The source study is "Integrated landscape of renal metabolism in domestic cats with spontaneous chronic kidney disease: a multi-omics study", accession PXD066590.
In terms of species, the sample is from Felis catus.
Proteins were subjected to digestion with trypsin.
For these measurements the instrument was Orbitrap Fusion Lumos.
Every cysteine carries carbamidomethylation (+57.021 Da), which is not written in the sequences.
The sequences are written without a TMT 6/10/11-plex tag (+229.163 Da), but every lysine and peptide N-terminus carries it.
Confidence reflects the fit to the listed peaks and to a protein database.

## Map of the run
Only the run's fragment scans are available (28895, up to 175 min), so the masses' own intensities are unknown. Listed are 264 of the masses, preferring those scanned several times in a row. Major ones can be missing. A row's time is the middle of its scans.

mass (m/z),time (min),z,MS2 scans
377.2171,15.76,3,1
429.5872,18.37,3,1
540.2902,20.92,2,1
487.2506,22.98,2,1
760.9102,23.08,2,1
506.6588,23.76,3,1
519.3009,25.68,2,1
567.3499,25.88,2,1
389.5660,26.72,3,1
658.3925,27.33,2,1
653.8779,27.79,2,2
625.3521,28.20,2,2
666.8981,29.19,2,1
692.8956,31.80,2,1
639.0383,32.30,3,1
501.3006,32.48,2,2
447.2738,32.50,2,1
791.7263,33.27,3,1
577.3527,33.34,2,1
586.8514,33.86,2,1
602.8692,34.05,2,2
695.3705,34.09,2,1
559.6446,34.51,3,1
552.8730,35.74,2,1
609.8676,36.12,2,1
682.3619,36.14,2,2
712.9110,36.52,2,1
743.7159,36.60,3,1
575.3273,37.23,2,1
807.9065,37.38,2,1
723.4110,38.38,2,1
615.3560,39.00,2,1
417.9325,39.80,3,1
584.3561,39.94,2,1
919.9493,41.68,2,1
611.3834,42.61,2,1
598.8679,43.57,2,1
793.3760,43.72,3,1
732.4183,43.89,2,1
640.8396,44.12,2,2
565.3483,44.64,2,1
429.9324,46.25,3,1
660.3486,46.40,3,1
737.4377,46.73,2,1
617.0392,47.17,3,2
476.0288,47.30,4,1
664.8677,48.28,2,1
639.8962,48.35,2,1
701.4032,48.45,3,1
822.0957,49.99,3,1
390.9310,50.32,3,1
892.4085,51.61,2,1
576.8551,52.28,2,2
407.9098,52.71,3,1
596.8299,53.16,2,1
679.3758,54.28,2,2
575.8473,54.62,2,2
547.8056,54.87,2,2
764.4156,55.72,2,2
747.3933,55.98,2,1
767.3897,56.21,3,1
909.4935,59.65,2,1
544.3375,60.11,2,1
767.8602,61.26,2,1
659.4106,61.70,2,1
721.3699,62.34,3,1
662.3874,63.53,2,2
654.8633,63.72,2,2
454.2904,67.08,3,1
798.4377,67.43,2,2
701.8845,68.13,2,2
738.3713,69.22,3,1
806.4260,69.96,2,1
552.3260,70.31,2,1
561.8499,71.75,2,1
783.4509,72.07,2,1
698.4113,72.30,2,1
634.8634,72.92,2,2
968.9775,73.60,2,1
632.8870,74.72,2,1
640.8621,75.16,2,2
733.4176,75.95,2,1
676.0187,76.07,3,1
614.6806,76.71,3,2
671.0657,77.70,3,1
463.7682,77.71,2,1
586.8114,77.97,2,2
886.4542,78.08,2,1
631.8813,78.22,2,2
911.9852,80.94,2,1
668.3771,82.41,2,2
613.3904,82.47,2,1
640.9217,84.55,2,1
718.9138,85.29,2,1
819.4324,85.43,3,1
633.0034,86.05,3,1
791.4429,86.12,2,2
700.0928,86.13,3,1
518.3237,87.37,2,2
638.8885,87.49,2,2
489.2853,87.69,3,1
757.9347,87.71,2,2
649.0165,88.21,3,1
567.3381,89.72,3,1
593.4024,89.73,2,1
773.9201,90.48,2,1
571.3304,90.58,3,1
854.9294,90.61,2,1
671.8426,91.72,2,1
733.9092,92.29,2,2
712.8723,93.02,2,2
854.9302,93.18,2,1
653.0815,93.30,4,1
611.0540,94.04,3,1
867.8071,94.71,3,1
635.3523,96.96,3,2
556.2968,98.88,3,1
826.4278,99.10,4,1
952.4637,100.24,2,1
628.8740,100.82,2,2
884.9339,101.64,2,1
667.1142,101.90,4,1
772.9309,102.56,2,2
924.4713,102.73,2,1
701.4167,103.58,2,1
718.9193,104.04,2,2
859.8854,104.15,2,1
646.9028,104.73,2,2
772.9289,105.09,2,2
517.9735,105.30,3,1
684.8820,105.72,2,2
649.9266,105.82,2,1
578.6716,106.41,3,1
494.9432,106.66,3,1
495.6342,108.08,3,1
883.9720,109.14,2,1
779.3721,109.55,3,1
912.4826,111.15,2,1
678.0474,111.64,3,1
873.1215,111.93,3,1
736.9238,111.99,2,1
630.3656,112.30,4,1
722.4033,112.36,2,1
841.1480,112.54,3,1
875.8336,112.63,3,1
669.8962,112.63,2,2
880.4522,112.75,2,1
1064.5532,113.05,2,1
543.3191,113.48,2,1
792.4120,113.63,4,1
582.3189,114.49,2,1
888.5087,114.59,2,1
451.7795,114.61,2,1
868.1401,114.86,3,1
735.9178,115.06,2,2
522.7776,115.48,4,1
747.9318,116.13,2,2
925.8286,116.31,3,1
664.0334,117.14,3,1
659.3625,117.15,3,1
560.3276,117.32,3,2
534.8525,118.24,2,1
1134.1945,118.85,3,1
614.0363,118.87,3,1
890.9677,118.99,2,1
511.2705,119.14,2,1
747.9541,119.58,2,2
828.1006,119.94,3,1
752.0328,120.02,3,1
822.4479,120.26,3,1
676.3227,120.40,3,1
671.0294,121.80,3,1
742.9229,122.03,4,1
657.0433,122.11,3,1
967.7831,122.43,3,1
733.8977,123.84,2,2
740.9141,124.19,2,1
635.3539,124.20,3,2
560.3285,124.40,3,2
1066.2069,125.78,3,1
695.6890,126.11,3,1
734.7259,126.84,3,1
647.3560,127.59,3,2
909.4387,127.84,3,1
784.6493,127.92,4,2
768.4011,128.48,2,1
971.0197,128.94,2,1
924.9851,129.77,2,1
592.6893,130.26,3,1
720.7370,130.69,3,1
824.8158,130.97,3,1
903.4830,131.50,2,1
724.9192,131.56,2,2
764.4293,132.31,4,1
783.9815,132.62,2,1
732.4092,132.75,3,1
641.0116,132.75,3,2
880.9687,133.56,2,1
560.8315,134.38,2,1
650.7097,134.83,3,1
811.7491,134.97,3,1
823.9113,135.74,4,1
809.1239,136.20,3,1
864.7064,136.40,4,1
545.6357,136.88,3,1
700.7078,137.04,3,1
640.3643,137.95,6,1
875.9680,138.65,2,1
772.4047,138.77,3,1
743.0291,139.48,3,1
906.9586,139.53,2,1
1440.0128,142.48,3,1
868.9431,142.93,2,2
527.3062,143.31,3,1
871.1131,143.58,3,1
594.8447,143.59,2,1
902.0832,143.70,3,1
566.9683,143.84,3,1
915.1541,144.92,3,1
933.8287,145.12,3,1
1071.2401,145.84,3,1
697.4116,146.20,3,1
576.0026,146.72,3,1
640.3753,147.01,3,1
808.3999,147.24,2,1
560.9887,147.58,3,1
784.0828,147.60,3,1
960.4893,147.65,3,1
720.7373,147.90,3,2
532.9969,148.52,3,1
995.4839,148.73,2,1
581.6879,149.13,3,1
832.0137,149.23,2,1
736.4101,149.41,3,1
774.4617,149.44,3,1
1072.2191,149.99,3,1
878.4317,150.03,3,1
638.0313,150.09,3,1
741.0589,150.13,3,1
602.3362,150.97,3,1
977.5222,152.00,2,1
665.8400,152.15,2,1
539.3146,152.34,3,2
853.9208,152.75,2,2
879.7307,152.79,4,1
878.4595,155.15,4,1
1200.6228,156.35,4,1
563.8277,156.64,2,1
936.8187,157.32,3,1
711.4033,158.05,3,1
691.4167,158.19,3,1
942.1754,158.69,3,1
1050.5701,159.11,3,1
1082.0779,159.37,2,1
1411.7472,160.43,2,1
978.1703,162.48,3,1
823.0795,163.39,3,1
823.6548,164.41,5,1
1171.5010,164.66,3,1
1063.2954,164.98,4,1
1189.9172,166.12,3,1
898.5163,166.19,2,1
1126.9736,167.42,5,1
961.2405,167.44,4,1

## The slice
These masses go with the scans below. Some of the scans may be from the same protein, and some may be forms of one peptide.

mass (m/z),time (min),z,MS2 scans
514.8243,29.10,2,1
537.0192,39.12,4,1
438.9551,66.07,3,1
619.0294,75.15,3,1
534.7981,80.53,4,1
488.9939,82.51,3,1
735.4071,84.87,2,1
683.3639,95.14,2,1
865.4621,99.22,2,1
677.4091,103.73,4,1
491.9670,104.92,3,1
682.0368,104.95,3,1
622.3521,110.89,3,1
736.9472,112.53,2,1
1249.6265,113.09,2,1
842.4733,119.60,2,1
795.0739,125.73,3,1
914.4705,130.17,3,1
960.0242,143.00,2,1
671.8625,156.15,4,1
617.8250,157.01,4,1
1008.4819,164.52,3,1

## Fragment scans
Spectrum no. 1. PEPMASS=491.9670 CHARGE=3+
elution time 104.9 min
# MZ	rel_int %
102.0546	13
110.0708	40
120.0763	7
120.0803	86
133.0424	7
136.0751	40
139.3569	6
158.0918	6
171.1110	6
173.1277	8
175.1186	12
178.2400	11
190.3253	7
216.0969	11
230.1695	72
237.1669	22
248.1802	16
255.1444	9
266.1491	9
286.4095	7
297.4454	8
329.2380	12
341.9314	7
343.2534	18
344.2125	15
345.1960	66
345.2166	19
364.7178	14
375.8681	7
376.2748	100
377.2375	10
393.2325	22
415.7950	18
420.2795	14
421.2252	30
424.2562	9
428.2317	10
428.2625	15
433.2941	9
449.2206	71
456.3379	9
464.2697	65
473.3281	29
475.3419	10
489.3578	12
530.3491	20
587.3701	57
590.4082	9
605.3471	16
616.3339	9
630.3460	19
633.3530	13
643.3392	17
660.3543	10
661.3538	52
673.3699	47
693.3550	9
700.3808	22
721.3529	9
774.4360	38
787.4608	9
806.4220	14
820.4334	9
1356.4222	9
Annotation:
* 133.04 = imm(C(cam))
* 230.17 = cleaved tag
* 237.17 = y_2(2+)
* 343.25 = b_1
* 376.27 = y_1
* 473.33 = y_2
* 530.35 = y_3
* 587.37 = y_4
* 633.35 = a_4
* 643.34 = b_4-H2O
* 661.35 = b_4
* 774.44 = b_5
Likeliest peptide: LCGTILGGPK (prob. 99%)
Source protein: Cathepsin B (CTSB, A0ABI7WT34)

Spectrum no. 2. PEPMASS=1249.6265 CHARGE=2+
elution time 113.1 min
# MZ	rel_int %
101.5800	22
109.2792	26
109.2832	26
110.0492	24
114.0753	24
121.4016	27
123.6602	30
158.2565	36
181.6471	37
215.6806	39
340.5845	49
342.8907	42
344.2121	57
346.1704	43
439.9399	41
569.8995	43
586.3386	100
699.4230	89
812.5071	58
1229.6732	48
Annotation:
* 344.21 = b_1
* 586.34 = b_3
* 699.42 = b_4
* 812.51 = b_5
Likeliest peptide: NIELICQENEGENNPVLQR (prob. 90%)
Source protein: End-binding protein 1 (MAPRE1, A0ABI7ZAR0)

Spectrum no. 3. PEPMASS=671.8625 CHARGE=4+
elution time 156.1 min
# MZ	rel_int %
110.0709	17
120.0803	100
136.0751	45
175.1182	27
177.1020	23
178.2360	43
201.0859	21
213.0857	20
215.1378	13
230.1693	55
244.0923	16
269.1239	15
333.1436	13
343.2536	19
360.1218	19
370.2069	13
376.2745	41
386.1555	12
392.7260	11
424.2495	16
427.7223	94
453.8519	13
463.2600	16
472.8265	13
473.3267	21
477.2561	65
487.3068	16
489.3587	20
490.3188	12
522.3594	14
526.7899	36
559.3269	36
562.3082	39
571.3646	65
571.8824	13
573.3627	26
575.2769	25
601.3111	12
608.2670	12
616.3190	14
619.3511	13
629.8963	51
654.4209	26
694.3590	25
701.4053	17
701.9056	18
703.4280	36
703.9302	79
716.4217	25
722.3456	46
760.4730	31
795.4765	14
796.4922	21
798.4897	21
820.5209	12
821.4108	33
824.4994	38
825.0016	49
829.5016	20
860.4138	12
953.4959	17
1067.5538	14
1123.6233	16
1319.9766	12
Annotation:
* 110.07 = imm(H)
* 120.08 = imm(F)
* 175.12 = y_1
* 230.17 = cleaved tag
* 370.21 = b_5(2+)
* 424.25 = b_2
* 427.72 = b_6(2+)
* 477.26 = b_7(2+)
* 526.79 = b_8(2+)
* 562.31 = b_9(2+)
* 575.28 = y_5
* 722.35 = y_6
* 821.41 = y_7
* 953.50 = b_7
Likeliest peptide: GHMLADVVAIIGTQDIVFGEVDR (prob. 99%)
Source protein: NADH dehydrogenase [ubiquinone] iron-sulfur protein 2, mitochondrial (NDUFS2, A0ABI7XZL4)

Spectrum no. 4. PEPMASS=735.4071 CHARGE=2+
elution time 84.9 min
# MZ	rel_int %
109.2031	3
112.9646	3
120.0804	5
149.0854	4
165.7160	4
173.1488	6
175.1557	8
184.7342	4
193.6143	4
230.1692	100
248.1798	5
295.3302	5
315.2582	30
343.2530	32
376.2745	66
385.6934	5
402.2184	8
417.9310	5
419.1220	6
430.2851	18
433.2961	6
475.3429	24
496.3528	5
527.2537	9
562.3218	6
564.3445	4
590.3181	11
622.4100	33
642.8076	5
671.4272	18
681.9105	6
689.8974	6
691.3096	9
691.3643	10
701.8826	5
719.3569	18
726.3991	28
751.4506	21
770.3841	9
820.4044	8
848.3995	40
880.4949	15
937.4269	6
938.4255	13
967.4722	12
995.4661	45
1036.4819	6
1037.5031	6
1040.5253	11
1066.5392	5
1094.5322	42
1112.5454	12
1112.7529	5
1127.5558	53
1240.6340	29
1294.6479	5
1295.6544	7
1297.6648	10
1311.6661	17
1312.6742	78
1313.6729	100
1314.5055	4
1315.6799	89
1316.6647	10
Annotation:
* 120.08 = imm(F)
* 230.17 = cleaved tag
* 315.26 = a_1
* 343.25 = b_1
* 376.27 = y_1
* 419.12 = int(CEE)
* 430.29 = b_2
* 475.34 = y_2
* 562.32 = a_3
* 590.32 = b_3
* 622.41 = y_3
* 691.36 = a_4
* 719.36 = b_4
* 726.40 = precursor-H2O(2+)
* 751.45 = y_4
* 820.40 = a_5
* 848.40 = b_5
* 880.49 = y_5
* 967.47 = a_6
* 995.47 = b_6
* 1040.53 = y_6
* 1066.54 = a_7
* 1094.53 = b_7
* 1127.56 = y_7
Likeliest peptide: LSCEEFVK (prob. 99%)
Source protein: Metallo-beta-lactamase domain-containing protein (ETHE1, A0ABI7Z1N7)

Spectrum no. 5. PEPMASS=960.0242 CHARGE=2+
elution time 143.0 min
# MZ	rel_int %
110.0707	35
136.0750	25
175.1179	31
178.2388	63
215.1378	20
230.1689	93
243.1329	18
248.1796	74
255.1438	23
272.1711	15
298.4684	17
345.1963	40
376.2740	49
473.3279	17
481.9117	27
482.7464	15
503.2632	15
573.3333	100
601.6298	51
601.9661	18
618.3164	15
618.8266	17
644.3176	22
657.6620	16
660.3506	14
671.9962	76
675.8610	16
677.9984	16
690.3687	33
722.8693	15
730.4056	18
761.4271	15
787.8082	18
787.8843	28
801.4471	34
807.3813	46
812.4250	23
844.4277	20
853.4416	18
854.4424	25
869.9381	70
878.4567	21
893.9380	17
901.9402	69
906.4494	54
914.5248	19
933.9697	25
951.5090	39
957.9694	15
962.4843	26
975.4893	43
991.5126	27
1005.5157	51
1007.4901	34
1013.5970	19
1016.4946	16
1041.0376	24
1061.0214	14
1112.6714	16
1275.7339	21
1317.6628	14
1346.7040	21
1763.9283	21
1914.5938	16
Annotation:
* 136.08 = imm(Y)
* 175.12 = y_1
* 230.17 = cleaved tag
* 255.14 = y_2-NH3
* 272.17 = y_2
* 345.20 = b_1
* 573.33 = y_5
* 644.32 = b_4
* 801.45 = y_7
* 807.38 = b_5
* 878.46 = a_6
* 906.45 = b_6
* 914.52 = y_8
* 951.51 = precursor-NH3(2+)
* 1005.52 = b_7
* 1013.60 = y_9
* 1112.67 = y_10
* 1275.73 = y_11
* 1346.70 = b_10
Likeliest peptide: DGQNYVVLLDSTLPR (prob. 99%)
Source protein: Prealbumin-like fold domain-containing protein (A0ABI7XG29)

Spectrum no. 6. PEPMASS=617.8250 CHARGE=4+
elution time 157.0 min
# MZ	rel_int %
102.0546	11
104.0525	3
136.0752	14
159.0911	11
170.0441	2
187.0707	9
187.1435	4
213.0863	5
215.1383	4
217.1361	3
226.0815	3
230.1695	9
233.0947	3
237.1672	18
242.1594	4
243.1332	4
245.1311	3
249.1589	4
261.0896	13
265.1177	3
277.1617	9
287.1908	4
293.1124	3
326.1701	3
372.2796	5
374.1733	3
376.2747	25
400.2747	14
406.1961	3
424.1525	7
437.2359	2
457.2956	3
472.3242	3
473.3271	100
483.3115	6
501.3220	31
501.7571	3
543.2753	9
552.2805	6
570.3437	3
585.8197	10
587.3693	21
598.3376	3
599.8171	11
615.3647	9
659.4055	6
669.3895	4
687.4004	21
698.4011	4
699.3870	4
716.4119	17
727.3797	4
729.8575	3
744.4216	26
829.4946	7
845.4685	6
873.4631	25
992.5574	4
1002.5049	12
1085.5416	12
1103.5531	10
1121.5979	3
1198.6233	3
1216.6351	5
Annotation:
* 102.05 = imm(E)
* 104.05 = imm(M)
* 136.08 = imm(Y)
* 159.09 = imm(W)
* 187.07 = int(GE)
* 187.14 = int(IT-CO)
* 215.14 = int(IT)
* 217.14 = int(LM-CO)
* 230.17 = cleaved tag
* 233.09 = int(ME-CO)
* 237.17 = y_2(2+)
* 243.13 = int(LE)
* 245.13 = int(LM)
* 261.09 = int(ME)
* 265.12 = int(EY-CO)
* 287.19 = b_1
* 293.11 = int(EY)
* 372.28 = a_2
* 374.17 = int(LME)
* 376.27 = y_1
* 400.27 = b_2
* 406.20 = int(EYL)
* 424.15 = int(MEY)
* 473.33 = y_2
* 483.31 = b_3-H2O
* 501.32 = b_3
* 570.34 = y_3-NH3
* 587.37 = y_3
* 659.41 = a_4
* 669.39 = b_4-H2O
* 687.40 = b_4
* 698.40 = y_4-H2O
* 699.39 = y_4-NH3
* 716.41 = y_4
* 744.42 = b_5
* 829.49 = y_5
* 845.47 = a_6
* 873.46 = b_6
* 992.56 = y_6
* 1002.50 = b_7
* 1085.54 = b_8-H2O
* 1103.55 = b_8
* 1121.60 = y_7
* 1198.62 = b_9-H2O
* 1216.64 = b_9
Likeliest peptide: GITWGEETLMEYLENPK (prob. 99%)
Source protein: Cytochrome c domain-containing protein (CYCS, M3X7H4)

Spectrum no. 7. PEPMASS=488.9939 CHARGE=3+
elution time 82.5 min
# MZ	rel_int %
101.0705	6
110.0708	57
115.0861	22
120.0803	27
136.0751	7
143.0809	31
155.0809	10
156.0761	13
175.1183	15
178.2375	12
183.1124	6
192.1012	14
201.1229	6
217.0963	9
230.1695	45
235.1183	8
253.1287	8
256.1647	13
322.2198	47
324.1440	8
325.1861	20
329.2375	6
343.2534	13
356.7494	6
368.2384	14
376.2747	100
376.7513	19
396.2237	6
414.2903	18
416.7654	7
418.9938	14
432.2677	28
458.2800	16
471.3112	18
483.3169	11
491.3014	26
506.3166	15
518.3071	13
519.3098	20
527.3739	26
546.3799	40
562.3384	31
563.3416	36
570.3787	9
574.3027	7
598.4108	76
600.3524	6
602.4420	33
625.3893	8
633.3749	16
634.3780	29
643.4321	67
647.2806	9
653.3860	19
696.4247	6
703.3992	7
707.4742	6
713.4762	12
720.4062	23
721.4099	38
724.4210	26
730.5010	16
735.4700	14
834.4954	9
Annotation:
* 101.07 = imm(Q)
* 110.07 = imm(H)
* 230.17 = cleaved tag
* 256.16 = int(AIA)
* 343.25 = b_1
* 368.24 = b_5(2+)
* 376.27 = y_1
* 414.29 = b_2
* 432.27 = b_6(2+)
* 483.32 = precursor-NH3(3+)
* 527.37 = b_3
* 598.41 = b_4
* 602.44 = y_3
* 707.47 = a_5
* 713.48 = y_4-NH3
* 730.50 = y_4
* 735.47 = b_5
Likeliest peptide: LAIAHQLIK (prob. 99%)
Source protein: NAD(+) diphosphatase (NUDT13, A0ABI7ZQ66)

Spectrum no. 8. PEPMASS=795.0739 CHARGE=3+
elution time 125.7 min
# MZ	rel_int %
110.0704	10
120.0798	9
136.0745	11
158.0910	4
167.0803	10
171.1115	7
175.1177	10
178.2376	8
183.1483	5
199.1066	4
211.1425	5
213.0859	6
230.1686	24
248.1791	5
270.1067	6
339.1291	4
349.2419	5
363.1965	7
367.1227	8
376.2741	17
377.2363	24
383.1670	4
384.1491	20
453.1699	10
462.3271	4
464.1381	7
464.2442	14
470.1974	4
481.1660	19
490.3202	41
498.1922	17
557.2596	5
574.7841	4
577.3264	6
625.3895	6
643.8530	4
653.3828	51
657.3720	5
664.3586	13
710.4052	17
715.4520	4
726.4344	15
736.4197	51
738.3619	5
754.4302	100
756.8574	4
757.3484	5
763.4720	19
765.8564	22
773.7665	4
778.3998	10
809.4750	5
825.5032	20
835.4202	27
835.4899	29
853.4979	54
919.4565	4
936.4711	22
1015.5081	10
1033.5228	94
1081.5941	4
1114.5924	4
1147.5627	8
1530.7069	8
Annotation:
* 120.08 = imm(F)
* 136.07 = imm(Y)
* 158.09 = y_1-NH3
* 171.11 = int(PT-CO)
* 175.12 = y_1
* 199.11 = int(PT)
* 213.09 = int(PN[Deamidated])
* 230.17 = cleaved tag
* 270.11 = int(PN[Deamidated]G)
* 349.24 = a_1
* 363.20 = y_3
* 377.24 = b_1
* 383.17 = int(GNNP)
* 384.15 = int(PN[Deamidated]GN)
* 462.33 = a_2
* 464.24 = y_4
* 490.32 = b_2
* 498.19 = int(PN[Deamidated]GNN)
* 577.33 = y_5
* 625.39 = a_3
* 653.38 = b_3
* 664.36 = y_6
* 726.43 = a_4
* 736.42 = b_4-H2O
* 754.43 = b_4
* 756.86 = y_15-H2O(2+)
* 757.35 = y_15-NH3(2+)
* 765.86 = y_15(2+)
* 778.40 = y_7
* 825.50 = a_5
* 835.42 = y_8
* 835.49 = b_5-H2O
* 853.50 = b_5
* 936.47 = y_9
* 1015.51 = y_10-H2O
* 1033.52 = y_10
* 1147.56 = y_11
* 1530.71 = y_15
Likeliest peptide: FLYTVPN[Deamidated]GNNPTGNSLTTSR (prob. 30%); else FLYTVPNGN[Deamidated]NPTGNSLTTSR (prob. 5%)
Source protein: Aminotransferase class I/classII large domain-containing protein (AADAT, A0ABI7WUM6), if the peptide is right

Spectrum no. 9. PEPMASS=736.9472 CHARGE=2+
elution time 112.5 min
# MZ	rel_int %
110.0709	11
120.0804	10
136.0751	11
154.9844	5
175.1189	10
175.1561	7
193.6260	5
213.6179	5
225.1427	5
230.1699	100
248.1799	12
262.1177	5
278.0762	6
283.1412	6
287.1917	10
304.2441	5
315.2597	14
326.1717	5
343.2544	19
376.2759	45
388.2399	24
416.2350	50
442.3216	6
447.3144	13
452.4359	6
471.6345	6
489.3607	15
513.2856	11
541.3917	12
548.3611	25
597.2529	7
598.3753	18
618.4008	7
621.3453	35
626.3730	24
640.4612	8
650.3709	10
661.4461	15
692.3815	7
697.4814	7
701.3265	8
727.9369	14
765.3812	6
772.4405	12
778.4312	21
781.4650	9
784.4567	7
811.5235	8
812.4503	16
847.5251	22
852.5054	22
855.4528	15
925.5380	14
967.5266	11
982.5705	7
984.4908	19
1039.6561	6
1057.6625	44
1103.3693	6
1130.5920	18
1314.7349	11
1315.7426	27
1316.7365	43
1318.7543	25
Annotation:
* 230.17 = cleaved tag
* 287.19 = b_1
* 376.28 = y_1
* 388.24 = a_2
* 416.24 = b_2
* 447.31 = y_2
* 513.29 = b_3
* 548.36 = y_3
* 598.38 = a_4
* 626.37 = b_4
* 661.45 = y_4
* 727.94 = precursor-H2O(2+)
* 784.46 = a_5
* 812.45 = b_5
* 847.53 = y_5
* 925.54 = b_6
* 1039.66 = y_7-H2O
* 1057.66 = y_7
Likeliest peptide: GEPIWITAK (prob. 99%)
Source protein: SMB domain-containing protein (ENPP1, A0ABI7XJ54)
Another precursor seems to contribute: LYDAYELK (2+), giving y_2 489.36, y_3 618.40, b_3 621.35, b_4 692.38, y_4 781.47, y_5 852.51, b_5 855.45, y_6 967.53, b_6 984.49, y_7 1130.59

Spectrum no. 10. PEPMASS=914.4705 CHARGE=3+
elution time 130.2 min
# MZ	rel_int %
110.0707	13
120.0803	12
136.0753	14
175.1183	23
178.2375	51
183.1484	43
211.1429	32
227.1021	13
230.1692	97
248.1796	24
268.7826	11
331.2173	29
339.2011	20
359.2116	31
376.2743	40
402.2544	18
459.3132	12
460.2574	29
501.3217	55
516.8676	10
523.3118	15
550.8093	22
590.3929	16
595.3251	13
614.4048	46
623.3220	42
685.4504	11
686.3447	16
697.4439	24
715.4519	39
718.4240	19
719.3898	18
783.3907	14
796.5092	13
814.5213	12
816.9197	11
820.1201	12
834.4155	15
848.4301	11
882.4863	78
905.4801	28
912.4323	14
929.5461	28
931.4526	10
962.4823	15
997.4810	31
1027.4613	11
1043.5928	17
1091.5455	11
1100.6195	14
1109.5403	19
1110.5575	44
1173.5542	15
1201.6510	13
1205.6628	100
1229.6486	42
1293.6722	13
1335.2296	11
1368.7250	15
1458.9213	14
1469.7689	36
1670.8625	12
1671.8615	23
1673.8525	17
Annotation:
* 120.08 = imm(F)
* 230.17 = cleaved tag
* 331.22 = b_1
* 339.20 = int(PIQ)
* 376.27 = y_1
* 402.25 = b_2
* 459.31 = y_2-CH4SO
* 501.32 = b_3
* 523.31 = y_2
* 614.40 = b_4
* 697.44 = b_5-H2O
* 715.45 = b_5
* 719.39 = y_4-CH4SO
* 783.39 = y_4
* 796.51 = b_6-H2O
* 814.52 = b_6
* 848.43 = y_5-CH4SO
* 912.43 = y_5
* 929.55 = b_7
* 962.48 = y_6-CH4SO
* 1043.59 = b_8
* 1100.62 = b_9
* 1109.54 = y_7-CH4SO
* 1110.56 = y_7-CH4SO 13C
* 1173.55 = y_7
* 1201.65 = a_10
* 1229.65 = b_10
Likeliest peptide: TAVITVDNGEPIQFNEEMM[Oxidation]K via the M+1 peak (prob. 95%)
Source protein: Aminotransferase class I/classII large domain-containing protein (AADAT, A0ABI7WUM6)

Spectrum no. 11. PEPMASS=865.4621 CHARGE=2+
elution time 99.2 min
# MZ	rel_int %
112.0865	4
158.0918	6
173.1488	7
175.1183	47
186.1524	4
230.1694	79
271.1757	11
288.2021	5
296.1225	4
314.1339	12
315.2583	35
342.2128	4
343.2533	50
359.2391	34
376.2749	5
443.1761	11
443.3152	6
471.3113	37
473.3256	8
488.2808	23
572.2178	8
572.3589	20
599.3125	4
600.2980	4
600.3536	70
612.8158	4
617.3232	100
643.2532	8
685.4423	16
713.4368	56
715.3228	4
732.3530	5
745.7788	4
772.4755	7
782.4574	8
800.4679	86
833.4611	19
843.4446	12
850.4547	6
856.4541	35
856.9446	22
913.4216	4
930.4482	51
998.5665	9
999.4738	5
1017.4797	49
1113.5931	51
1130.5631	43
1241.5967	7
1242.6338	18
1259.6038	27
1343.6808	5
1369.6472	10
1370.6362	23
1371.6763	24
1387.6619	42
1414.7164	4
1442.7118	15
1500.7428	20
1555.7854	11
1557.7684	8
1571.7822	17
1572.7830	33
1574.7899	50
Annotation:
* 112.09 = imm(R-NH3)
* 158.09 = y_1-NH3
* 175.12 = y_1
* 230.17 = cleaved tag
* 271.18 = y_2-NH3
* 288.20 = y_2
* 296.12 = int(PTD-H2O)
* 314.13 = int(PTD)
* 315.26 = a_1
* 342.21 = y_3-NH3
* 343.25 = b_1
* 359.24 = y_3
* 443.18 = int(PTDE)
* 443.32 = a_2
* 471.31 = b_2
* 488.28 = y_4
* 572.22 = int(PTDEE)
* 572.36 = a_3
* 599.31 = y_5-H2O
* 600.30 = y_5-NH3
* 600.35 = b_3
* 617.32 = y_5
* 643.25 = int(PTDEEA)
* 685.44 = a_4
* 713.44 = b_4
* 715.32 = y_6-NH3
* 732.35 = y_6
* 772.48 = a_5
* 782.46 = b_5-H2O
* 800.47 = b_5
* 856.45 = precursor-H2O(2+)
* 856.94 = precursor-NH3(2+)
* 913.42 = y_8-NH3
* 930.45 = y_8
* 998.57 = b_7
* 999.47 = y_9-H2O
* 1017.48 = y_9
* 1113.59 = b_8
* 1130.56 = y_10
* 1241.60 = y_11-H2O
* 1242.63 = b_9
* 1259.60 = y_11
* 1343.68 = a_10
* 1369.65 = y_12-H2O
* 1370.64 = y_12-NH3
* 1371.68 = b_10
* 1387.66 = y_12
* 1414.72 = a_11
* 1442.71 = b_11
* 1555.79 = b_12
Likeliest peptide: LQELSPTDEEALR (prob. 99%)
Source protein: 4-hydroxy-2-oxoglutarate aldolase 1 (HOGA1, A0ABI7Y8B5)

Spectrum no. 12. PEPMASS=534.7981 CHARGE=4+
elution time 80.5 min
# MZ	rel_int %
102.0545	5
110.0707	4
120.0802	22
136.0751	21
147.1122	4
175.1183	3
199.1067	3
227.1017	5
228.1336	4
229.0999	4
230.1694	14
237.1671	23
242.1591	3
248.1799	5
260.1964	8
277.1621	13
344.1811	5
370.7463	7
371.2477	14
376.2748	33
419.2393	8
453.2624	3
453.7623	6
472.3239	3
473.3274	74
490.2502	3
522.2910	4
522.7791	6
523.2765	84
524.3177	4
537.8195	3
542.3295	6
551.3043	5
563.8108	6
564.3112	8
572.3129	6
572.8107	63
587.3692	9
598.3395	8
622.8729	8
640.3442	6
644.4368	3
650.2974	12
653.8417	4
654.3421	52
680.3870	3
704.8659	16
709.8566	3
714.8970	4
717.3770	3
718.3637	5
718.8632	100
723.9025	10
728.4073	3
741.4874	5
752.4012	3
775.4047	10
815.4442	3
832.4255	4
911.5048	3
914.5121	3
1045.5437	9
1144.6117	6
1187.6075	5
Annotation:
* 102.05 = imm(E)
* 136.08 = imm(Y)
* 228.13 = int(LN)
* 230.17 = cleaved tag
* 237.17 = y_2(2+)
* 376.27 = y_1
* 473.33 = y_2
* 523.28 = b_7(2+)
* 563.81 = b_8-H2O(2+)
* 572.81 = b_8(2+)
* 587.37 = y_3
* 654.34 = b_9(2+)
* 709.86 = b_10-H2O(2+)
* 718.86 = b_10(2+)
* 775.40 = b_11(2+)
* 832.43 = b_12(2+)
* 1045.54 = b_7
* 1144.61 = b_8
Likeliest peptide: DRTQSLDVYELNPK (prob. 99%)
Source protein: Acid ceramidase (ASAH1, A0ABI7WUS1)

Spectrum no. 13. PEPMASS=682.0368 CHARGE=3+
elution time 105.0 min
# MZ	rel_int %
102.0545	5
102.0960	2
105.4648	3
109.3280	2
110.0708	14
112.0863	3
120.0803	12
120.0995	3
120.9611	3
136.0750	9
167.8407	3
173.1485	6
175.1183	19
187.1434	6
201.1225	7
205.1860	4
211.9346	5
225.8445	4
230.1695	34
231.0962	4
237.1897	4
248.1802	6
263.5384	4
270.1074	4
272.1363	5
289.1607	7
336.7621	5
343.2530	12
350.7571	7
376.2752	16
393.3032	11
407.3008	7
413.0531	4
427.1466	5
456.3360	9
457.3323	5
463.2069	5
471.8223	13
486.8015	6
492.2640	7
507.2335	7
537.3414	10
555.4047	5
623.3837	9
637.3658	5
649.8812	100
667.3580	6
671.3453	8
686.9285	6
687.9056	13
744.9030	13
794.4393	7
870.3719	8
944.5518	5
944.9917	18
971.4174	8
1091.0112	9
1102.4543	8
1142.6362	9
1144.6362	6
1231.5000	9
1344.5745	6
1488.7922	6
Annotation:
* 102.05 = imm(E)
* 112.09 = imm(R-NH3)
* 136.08 = imm(Y)
* 175.12 = y_1
* 230.17 = cleaved tag
* 350.76 = b_2(2+)
* 407.30 = b_3(2+)
* 471.82 = b_4(2+)
* 507.23 = y_4
* 537.34 = b_5(2+)
* 623.38 = b_7(2+)
* 687.91 = b_8(2+)
* 870.37 = y_7
* 971.42 = y_8
* 1102.45 = y_9
* 1231.50 = y_10
* 1344.57 = y_11
Likeliest peptide: KLIEMTAEYACTR (prob. 99%)
Source protein: Acyl-CoA dehydrogenase family member 9 (ACAD9, A0ABI7WV79)

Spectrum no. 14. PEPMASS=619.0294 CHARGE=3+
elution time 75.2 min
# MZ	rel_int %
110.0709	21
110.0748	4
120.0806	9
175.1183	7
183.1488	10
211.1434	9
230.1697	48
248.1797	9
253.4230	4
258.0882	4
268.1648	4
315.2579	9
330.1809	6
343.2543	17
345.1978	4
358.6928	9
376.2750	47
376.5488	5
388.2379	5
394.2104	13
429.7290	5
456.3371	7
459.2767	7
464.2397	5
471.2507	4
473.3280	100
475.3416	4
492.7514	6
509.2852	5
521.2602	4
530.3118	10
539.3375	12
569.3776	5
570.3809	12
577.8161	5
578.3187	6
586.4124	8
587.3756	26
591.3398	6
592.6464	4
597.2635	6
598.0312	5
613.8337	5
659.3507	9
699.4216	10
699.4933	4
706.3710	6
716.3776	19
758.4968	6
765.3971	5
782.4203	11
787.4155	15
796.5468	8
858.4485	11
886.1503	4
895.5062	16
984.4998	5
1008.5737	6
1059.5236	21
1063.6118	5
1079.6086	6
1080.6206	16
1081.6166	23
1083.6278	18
Annotation:
* 230.17 = cleaved tag
* 268.16 = int(GPL)
* 376.28 = y_1
* 388.24 = b_2
* 459.28 = b_3
* 473.33 = y_2
* 530.31 = b_4
* 569.38 = y_3-NH3
* 586.41 = y_3
* 659.35 = b_5
* 699.49 = y_4
* 716.38 = b_6
* 787.42 = b_7
* 796.55 = y_5
* 858.45 = b_8
* 984.50 = b_10-H2O
* 1059.52 = b_11
Likeliest peptide: SAAAEGAASGGPLLPK (prob. 99%)
Source protein: KIAA1210 (PCLO, A0ABI7VVA1)

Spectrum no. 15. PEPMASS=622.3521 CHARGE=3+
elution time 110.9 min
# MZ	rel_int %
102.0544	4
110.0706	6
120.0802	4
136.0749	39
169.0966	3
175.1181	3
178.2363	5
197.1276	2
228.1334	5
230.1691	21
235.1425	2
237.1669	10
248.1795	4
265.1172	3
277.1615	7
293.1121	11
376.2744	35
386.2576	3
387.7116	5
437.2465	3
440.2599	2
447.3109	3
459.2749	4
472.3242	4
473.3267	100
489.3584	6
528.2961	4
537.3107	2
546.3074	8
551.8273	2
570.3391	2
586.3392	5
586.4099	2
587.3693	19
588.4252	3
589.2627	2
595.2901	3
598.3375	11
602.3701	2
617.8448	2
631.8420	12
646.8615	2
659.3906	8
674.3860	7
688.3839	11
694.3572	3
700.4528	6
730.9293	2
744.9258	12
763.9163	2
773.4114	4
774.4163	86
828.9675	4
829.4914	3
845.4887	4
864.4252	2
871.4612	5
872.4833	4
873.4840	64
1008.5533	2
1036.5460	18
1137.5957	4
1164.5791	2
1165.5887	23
Relative to scan 12, this peptide measures about 271.13 Da lighter. Shared peaks include that scan's y_1, y_2, y_2(2+) and y_3. Shifted by that mass: scan 12's b_7 to 774.42 (b_5 here), b_8 to 873.48 (b_6 here).
Annotation:
* 102.05 = imm(E)
* 136.07 = imm(Y)
* 228.13 = int(LN)
* 230.17 = cleaved tag
* 237.17 = y_2(2+)
* 265.12 = int(YE-CO)
* 293.11 = int(YE)
* 376.27 = y_1
* 459.27 = b_2
* 473.33 = y_2
* 528.30 = b_3-H2O
* 537.31 = y_7-H2O(2+)
* 546.31 = b_3
* 570.34 = y_3-NH3
* 587.37 = y_3
* 659.39 = b_4
* 700.45 = y_4
* 774.42 = b_5
* 829.49 = y_5
* 845.49 = a_6
* 873.48 = b_6
* 1008.55 = a_7
* 1036.55 = b_7
* 1137.60 = a_8
* 1165.59 = b_8
Likeliest peptide: TQSLDVYELNPK (prob. 99%)
Source protein: Acid ceramidase (ASAH1, A0ABI7WUS1)

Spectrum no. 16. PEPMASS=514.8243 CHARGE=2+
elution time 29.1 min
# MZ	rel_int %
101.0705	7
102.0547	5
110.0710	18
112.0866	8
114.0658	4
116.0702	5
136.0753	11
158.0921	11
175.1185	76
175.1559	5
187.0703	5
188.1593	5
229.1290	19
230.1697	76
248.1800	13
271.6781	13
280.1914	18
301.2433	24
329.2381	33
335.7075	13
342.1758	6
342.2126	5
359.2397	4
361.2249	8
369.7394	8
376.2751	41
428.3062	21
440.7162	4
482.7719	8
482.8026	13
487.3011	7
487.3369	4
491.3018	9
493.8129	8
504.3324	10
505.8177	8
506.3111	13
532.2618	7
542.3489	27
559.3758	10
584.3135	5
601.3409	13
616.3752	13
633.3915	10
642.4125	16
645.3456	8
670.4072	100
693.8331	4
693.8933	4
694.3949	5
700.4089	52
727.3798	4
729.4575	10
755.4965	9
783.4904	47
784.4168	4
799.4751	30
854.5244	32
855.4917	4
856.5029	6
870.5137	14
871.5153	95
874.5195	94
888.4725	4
Annotation:
* 101.07 = imm(Q)
* 112.09 = imm(R-NH3)
* 158.09 = y_1-NH3
* 175.12 = y_1
* 229.13 = y_2-NH3
* 230.17 = cleaved tag
* 301.24 = a_1
* 329.24 = b_1
* 342.18 = int(VNQ)
* 342.21 = y_3-NH3
* 359.24 = y_3
* 428.31 = b_2
* 487.30 = y_4
* 505.82 = precursor-H2O(2+)
* 506.31 = precursor-NH3(2+)
* 542.35 = b_3
* 584.31 = y_5-NH3
* 601.34 = y_5
* 642.41 = a_4
* 670.41 = b_4
* 700.41 = y_6
* 755.50 = a_5
* 783.49 = b_5
* 854.52 = b_6
Likeliest peptide: VVNQIAR (prob. 99%)
Source protein: Spectrin beta chain (SPTBN1, A0ABI7VRP5)

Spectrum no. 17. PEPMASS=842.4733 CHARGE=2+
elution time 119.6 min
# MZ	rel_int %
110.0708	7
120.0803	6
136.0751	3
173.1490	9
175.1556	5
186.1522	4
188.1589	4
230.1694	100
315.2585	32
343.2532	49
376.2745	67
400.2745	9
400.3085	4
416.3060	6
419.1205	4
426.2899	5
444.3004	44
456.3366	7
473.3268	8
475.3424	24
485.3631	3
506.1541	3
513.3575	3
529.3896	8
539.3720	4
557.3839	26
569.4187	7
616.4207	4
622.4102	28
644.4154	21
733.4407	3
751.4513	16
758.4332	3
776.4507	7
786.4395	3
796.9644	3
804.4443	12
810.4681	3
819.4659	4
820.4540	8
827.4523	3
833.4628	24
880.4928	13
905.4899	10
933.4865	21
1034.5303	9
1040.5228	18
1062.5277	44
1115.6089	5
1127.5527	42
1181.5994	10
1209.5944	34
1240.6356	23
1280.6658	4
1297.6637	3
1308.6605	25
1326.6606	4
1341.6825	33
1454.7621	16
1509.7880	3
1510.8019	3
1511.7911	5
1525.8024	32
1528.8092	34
Compared with scan 4, this peptide measures about 214.13 Da heavier. The peaks in common include that scan's b_1, y_1, y_2, y_3, y_4, y_5, y_6 and y_7. Moved by the same mass: scan 4's b_2 to 644.42 (b_4 here), b_3 to 804.44 (b_5 here), b_4 to 933.49 (b_6 here), b_5 to 1062.53 (b_7 here), b_6 to 1209.59 (b_8 here).
Annotation:
* 120.08 = imm(F)
* 230.17 = cleaved tag
* 315.26 = a_1
* 343.25 = b_1
* 376.27 = y_1
* 416.31 = a_2
* 419.12 = int(CEE)
* 426.29 = b_2-H2O
* 444.30 = b_2
* 475.34 = y_2
* 506.15 = int(SCEE)
* 529.39 = a_3
* 539.37 = b_3-H2O
* 557.38 = b_3
* 616.42 = a_4
* 622.41 = y_3
* 644.42 = b_4
* 733.44 = y_4-H2O
* 751.45 = y_4
* 776.45 = a_5
* 786.44 = b_5-H2O
* 804.44 = b_5
* 833.46 = precursor-H2O(2+)
* 880.49 = y_5
* 905.49 = a_6
* 933.49 = b_6
* 1034.53 = a_7
* 1040.52 = y_6
* 1062.53 = b_7
* 1127.55 = y_7
* 1181.60 = a_8
* 1209.59 = b_8
* 1240.64 = y_8
* 1280.67 = a_9
* 1308.66 = b_9
* 1341.68 = y_9
Likeliest peptide: LTLSCEEFVK (prob. 99%)
Source protein: Metallo-beta-lactamase domain-containing protein (ETHE1, A0ABI7Z1N7)

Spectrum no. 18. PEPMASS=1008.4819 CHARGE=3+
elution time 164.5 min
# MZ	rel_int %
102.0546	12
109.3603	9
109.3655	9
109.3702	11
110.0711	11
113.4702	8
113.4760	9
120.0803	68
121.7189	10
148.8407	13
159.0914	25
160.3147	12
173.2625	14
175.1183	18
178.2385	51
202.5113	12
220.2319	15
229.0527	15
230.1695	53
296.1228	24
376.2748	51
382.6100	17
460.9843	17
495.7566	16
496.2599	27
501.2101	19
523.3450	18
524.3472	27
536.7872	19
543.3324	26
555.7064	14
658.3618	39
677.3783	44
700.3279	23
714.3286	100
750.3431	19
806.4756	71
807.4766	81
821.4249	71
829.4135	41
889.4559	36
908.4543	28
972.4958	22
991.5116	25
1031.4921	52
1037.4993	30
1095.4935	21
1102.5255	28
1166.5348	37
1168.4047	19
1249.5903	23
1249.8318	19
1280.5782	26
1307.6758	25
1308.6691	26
Annotation:
* 102.05 = imm(E)
* 120.08 = imm(F)
* 175.12 = y_1
* 230.17 = cleaved tag
* 543.33 = b_3
* 658.36 = b_4
* 821.42 = b_5
* 908.45 = b_6
* 1031.49 = y_10-CH4SO
* 1037.50 = b_7
* 1095.49 = y_10
* 1102.53 = y_11-CH4SO
* 1166.53 = b_8
* 1249.59 = y_12-CH4SO
* 1280.58 = b_9
Likeliest peptide: DVVDYSEENFAIVFAAM[Oxidation]GVNMETAR (prob. 55%); else DVVDYSEENFAIVFAAMGVNM[Oxidation]ETAR (prob. 35%)
Source protein: V-type proton ATPase subunit B, brain isoform (PGM1, A0ABI7ZMF7)

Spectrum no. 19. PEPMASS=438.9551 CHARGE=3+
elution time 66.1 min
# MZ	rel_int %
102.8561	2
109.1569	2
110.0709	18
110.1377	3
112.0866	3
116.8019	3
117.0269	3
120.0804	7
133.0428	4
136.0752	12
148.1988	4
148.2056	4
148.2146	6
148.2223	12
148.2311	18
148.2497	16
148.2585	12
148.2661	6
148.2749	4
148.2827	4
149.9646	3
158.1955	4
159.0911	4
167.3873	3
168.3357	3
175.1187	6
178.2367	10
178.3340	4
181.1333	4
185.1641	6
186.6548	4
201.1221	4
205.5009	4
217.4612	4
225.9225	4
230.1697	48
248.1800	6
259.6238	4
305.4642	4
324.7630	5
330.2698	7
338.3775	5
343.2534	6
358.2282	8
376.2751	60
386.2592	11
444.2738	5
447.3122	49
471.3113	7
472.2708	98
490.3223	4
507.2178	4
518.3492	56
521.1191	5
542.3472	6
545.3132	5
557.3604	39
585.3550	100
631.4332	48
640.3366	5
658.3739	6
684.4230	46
Annotation:
* 230.17 = cleaved tag
* 376.28 = y_1
* 447.31 = y_2
* 471.31 = b_3
* 518.35 = y_3
* 557.36 = a_4
* 585.36 = b_4
* 631.43 = y_4
* 684.42 = b_5
Likeliest peptide: AIGNVIAAK (prob. 98%)
Source protein: Tetratricopeptide repeat domain 23 like (TTC23L, A0ABI7Y5A2)

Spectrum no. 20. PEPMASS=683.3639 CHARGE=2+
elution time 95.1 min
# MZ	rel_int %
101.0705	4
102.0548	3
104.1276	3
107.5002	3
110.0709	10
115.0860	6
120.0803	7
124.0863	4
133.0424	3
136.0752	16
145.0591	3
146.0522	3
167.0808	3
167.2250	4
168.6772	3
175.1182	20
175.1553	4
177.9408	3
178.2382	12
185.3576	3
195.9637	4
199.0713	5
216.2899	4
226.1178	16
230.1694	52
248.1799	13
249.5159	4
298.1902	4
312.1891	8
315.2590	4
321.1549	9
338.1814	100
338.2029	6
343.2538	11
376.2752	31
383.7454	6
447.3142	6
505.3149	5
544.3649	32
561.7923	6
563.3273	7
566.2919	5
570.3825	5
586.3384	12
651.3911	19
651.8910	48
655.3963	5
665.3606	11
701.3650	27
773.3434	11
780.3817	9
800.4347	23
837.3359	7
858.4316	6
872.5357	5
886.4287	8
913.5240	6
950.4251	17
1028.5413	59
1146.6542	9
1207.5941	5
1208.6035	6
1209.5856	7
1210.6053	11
Annotation:
* 136.08 = imm(Y)
* 175.12 = y_1
* 230.17 = cleaved tag
* 315.26 = a_1
* 321.15 = y_2-NH3
* 338.18 = y_2
* 343.25 = b_1
* 566.29 = y_4
* 586.34 = b_4
* 665.36 = y_5
* 701.37 = b_5
* 780.38 = y_6
* 800.43 = b_6
* 913.52 = b_7
* 1028.54 = b_8
Likeliest peptide: LGADDVIDYR (prob. 99%)
Source protein: Enoyl reductase (ER) domain-containing protein (RTN4IP1, A0ABI7VVM4)

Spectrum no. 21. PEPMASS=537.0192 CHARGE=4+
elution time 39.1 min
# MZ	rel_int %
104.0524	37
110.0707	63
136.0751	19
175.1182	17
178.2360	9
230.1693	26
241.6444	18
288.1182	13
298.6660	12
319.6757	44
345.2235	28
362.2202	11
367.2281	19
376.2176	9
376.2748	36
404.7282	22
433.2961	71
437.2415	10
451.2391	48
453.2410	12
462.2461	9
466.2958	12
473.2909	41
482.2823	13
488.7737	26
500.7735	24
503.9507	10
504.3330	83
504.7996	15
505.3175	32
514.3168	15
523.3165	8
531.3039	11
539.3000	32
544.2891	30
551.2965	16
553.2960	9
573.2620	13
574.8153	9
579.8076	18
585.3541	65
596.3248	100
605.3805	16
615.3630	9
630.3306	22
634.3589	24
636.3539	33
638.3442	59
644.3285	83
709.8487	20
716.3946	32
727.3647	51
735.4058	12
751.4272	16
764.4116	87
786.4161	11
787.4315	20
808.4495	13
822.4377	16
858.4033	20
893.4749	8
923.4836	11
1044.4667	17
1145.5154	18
Annotation:
* 104.05 = imm(M)
* 110.07 = imm(H)
* 136.08 = imm(Y)
* 175.12 = y_1
* 230.17 = cleaved tag
* 241.64 = y_4(2+)
* 288.12 = int(TGE)
* 298.67 = y_6(2+)
* 345.22 = y_3
* 451.24 = b_6(2+)
* 473.29 = b_3
* 482.28 = y_4
* 500.77 = b_7(2+)
* 539.30 = y_5
* 551.30 = b_8(2+)
* 573.26 = y_11(2+)
* 579.81 = b_9(2+)
* 596.32 = y_6
* 636.35 = b_4
* 644.33 = b_10(2+)
* 709.85 = b_11(2+)
* 727.36 = y_7
* 764.41 = b_5
* 858.40 = y_8
* 1044.47 = y_10
* 1145.52 = y_11
Likeliest peptide: SGVYQHVTGEMMGGHAVR (prob. 99%)
Source protein: Cathepsin B (CTSB, A0ABI7WT34)

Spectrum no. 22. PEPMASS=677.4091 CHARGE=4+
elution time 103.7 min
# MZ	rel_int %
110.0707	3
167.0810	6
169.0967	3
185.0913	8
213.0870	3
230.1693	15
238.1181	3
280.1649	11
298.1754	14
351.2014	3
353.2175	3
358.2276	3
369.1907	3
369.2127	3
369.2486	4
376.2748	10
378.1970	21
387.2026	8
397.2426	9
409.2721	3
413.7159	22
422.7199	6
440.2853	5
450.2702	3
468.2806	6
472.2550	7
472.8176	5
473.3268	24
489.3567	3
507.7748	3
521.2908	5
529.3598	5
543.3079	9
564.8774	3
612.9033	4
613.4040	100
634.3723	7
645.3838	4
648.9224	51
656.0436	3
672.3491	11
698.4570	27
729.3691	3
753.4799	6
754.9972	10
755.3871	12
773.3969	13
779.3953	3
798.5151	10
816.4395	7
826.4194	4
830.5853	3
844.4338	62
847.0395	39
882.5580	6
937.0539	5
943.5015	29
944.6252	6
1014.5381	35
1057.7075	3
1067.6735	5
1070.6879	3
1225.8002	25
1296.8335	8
Annotation:
* 167.08 = int(PS-H2O)
* 169.10 = int(AP)
* 185.09 = int(PS)
* 230.17 = cleaved tag
* 280.16 = int(PSL-H2O)
* 298.18 = int(PSL)
* 353.22 = int(APAL)
* 358.23 = b_1
* 369.21 = int(APSL)
* 376.27 = y_1
* 397.24 = b_2-H2O
* 409.27 = y_7(3+)
* 468.28 = int(PSLVA)
* 472.82 = y_4(2+)
* 473.33 = y_2
* 529.36 = y_5(2+)
* 543.31 = b_3
* 564.88 = y_6(2+)
* 613.40 = y_7(2+)
* 648.92 = y_8(2+)
* 672.35 = b_4
* 698.46 = y_9(2+)
* 753.48 = int(PALNK)
* 755.00 = y_10(2+)
* 755.39 = b_5-H2O
* 773.40 = b_5
* 798.52 = y_11(2+)
* 816.44 = a_6
* 826.42 = b_6-H2O
* 830.59 = y_3
* 844.43 = b_6
* 847.04 = y_12(2+)
* 882.56 = y_13(2+)
* 943.50 = b_7
* 944.63 = y_4
* 1014.54 = b_8
* 1057.71 = y_5
* 1225.80 = y_7
* 1296.83 = y_8
Likeliest peptide: QGQETAVAPSLVAPALNKPK (prob. 99%)
Source protein: End-binding protein 1 (MAPRE1, A0ABI7ZAR0)

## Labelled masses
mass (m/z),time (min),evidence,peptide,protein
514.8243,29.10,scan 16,VVNQIAR,SPTBN1
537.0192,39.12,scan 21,SGVYQHVTGEMMGGHAVR,CTSB
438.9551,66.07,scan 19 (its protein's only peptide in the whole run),AIGNVIAAK,TTC23L (rests on one peptide)
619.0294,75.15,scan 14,SAAAEGAASGGPLLPK,PCLO
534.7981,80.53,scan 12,DRTQSLDVYELNPK,ASAH1
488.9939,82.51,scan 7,LAIAHQLIK,NUDT13
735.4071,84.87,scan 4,LSCEEFVK,ETHE1
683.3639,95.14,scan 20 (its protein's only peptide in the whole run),LGADDVIDYR,RTN4IP1 (rests on one peptide)
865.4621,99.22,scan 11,LQELSPTDEEALR,HOGA1
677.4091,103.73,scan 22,QGQETAVAPSLVAPALNKPK,MAPRE1
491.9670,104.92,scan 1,LCGTILGGPK,CTSB
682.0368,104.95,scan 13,KLIEMTAEYACTR,ACAD9
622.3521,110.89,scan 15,TQSLDVYELNPK,ASAH1
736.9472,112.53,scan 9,GEPIWITAK,ENPP1
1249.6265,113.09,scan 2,NIELICQENEGENNPVLQR,MAPRE1
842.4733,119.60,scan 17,LTLSCEEFVK,ETHE1
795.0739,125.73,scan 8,FLYTVPN[Deamidated]GNNPTGNSLTTSR (only a guess),"AADAT, if the peptide is right"
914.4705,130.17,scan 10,TAVITVDNGEPIQFNEEMM[Oxidation]K via the M+1 peak,AADAT
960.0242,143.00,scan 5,DGQNYVVLLDSTLPR,Prealbumin-like fold domain-containing protein (A0ABI7XG29)
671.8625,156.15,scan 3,GHMLADVVAIIGTQDIVFGEVDR,NDUFS2
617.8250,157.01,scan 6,GITWGEETLMEYLENPK,CYCS
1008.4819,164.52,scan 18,DVVDYSEENFAIVFAAM[Oxidation]GVNMETAR (site uncertain),PGM1

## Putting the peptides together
- Scans 1 and 21: 2 peptides of Cathepsin B (CTSB, A0ABI7WT34). These scans cover residues 58-67 and 264-281 of its 339 residues.
- Scans 2 and 22: 2 peptides of End-binding protein 1 (MAPRE1, A0ABI7ZAR0). These scans cover residues 131-150 and 223-241 of its 294 residues.
- Scans 4 and 17: 2 peptides of Metallo-beta-lactamase domain-containing protein (ETHE1, A0ABI7Z1N7). These scans cover residues 215-224 of its 254 residues.
- Scans 12 and 15: 2 peptides of Acid ceramidase (ASAH1, A0ABI7WUS1). These scans cover residues 331-344 of its 429 residues.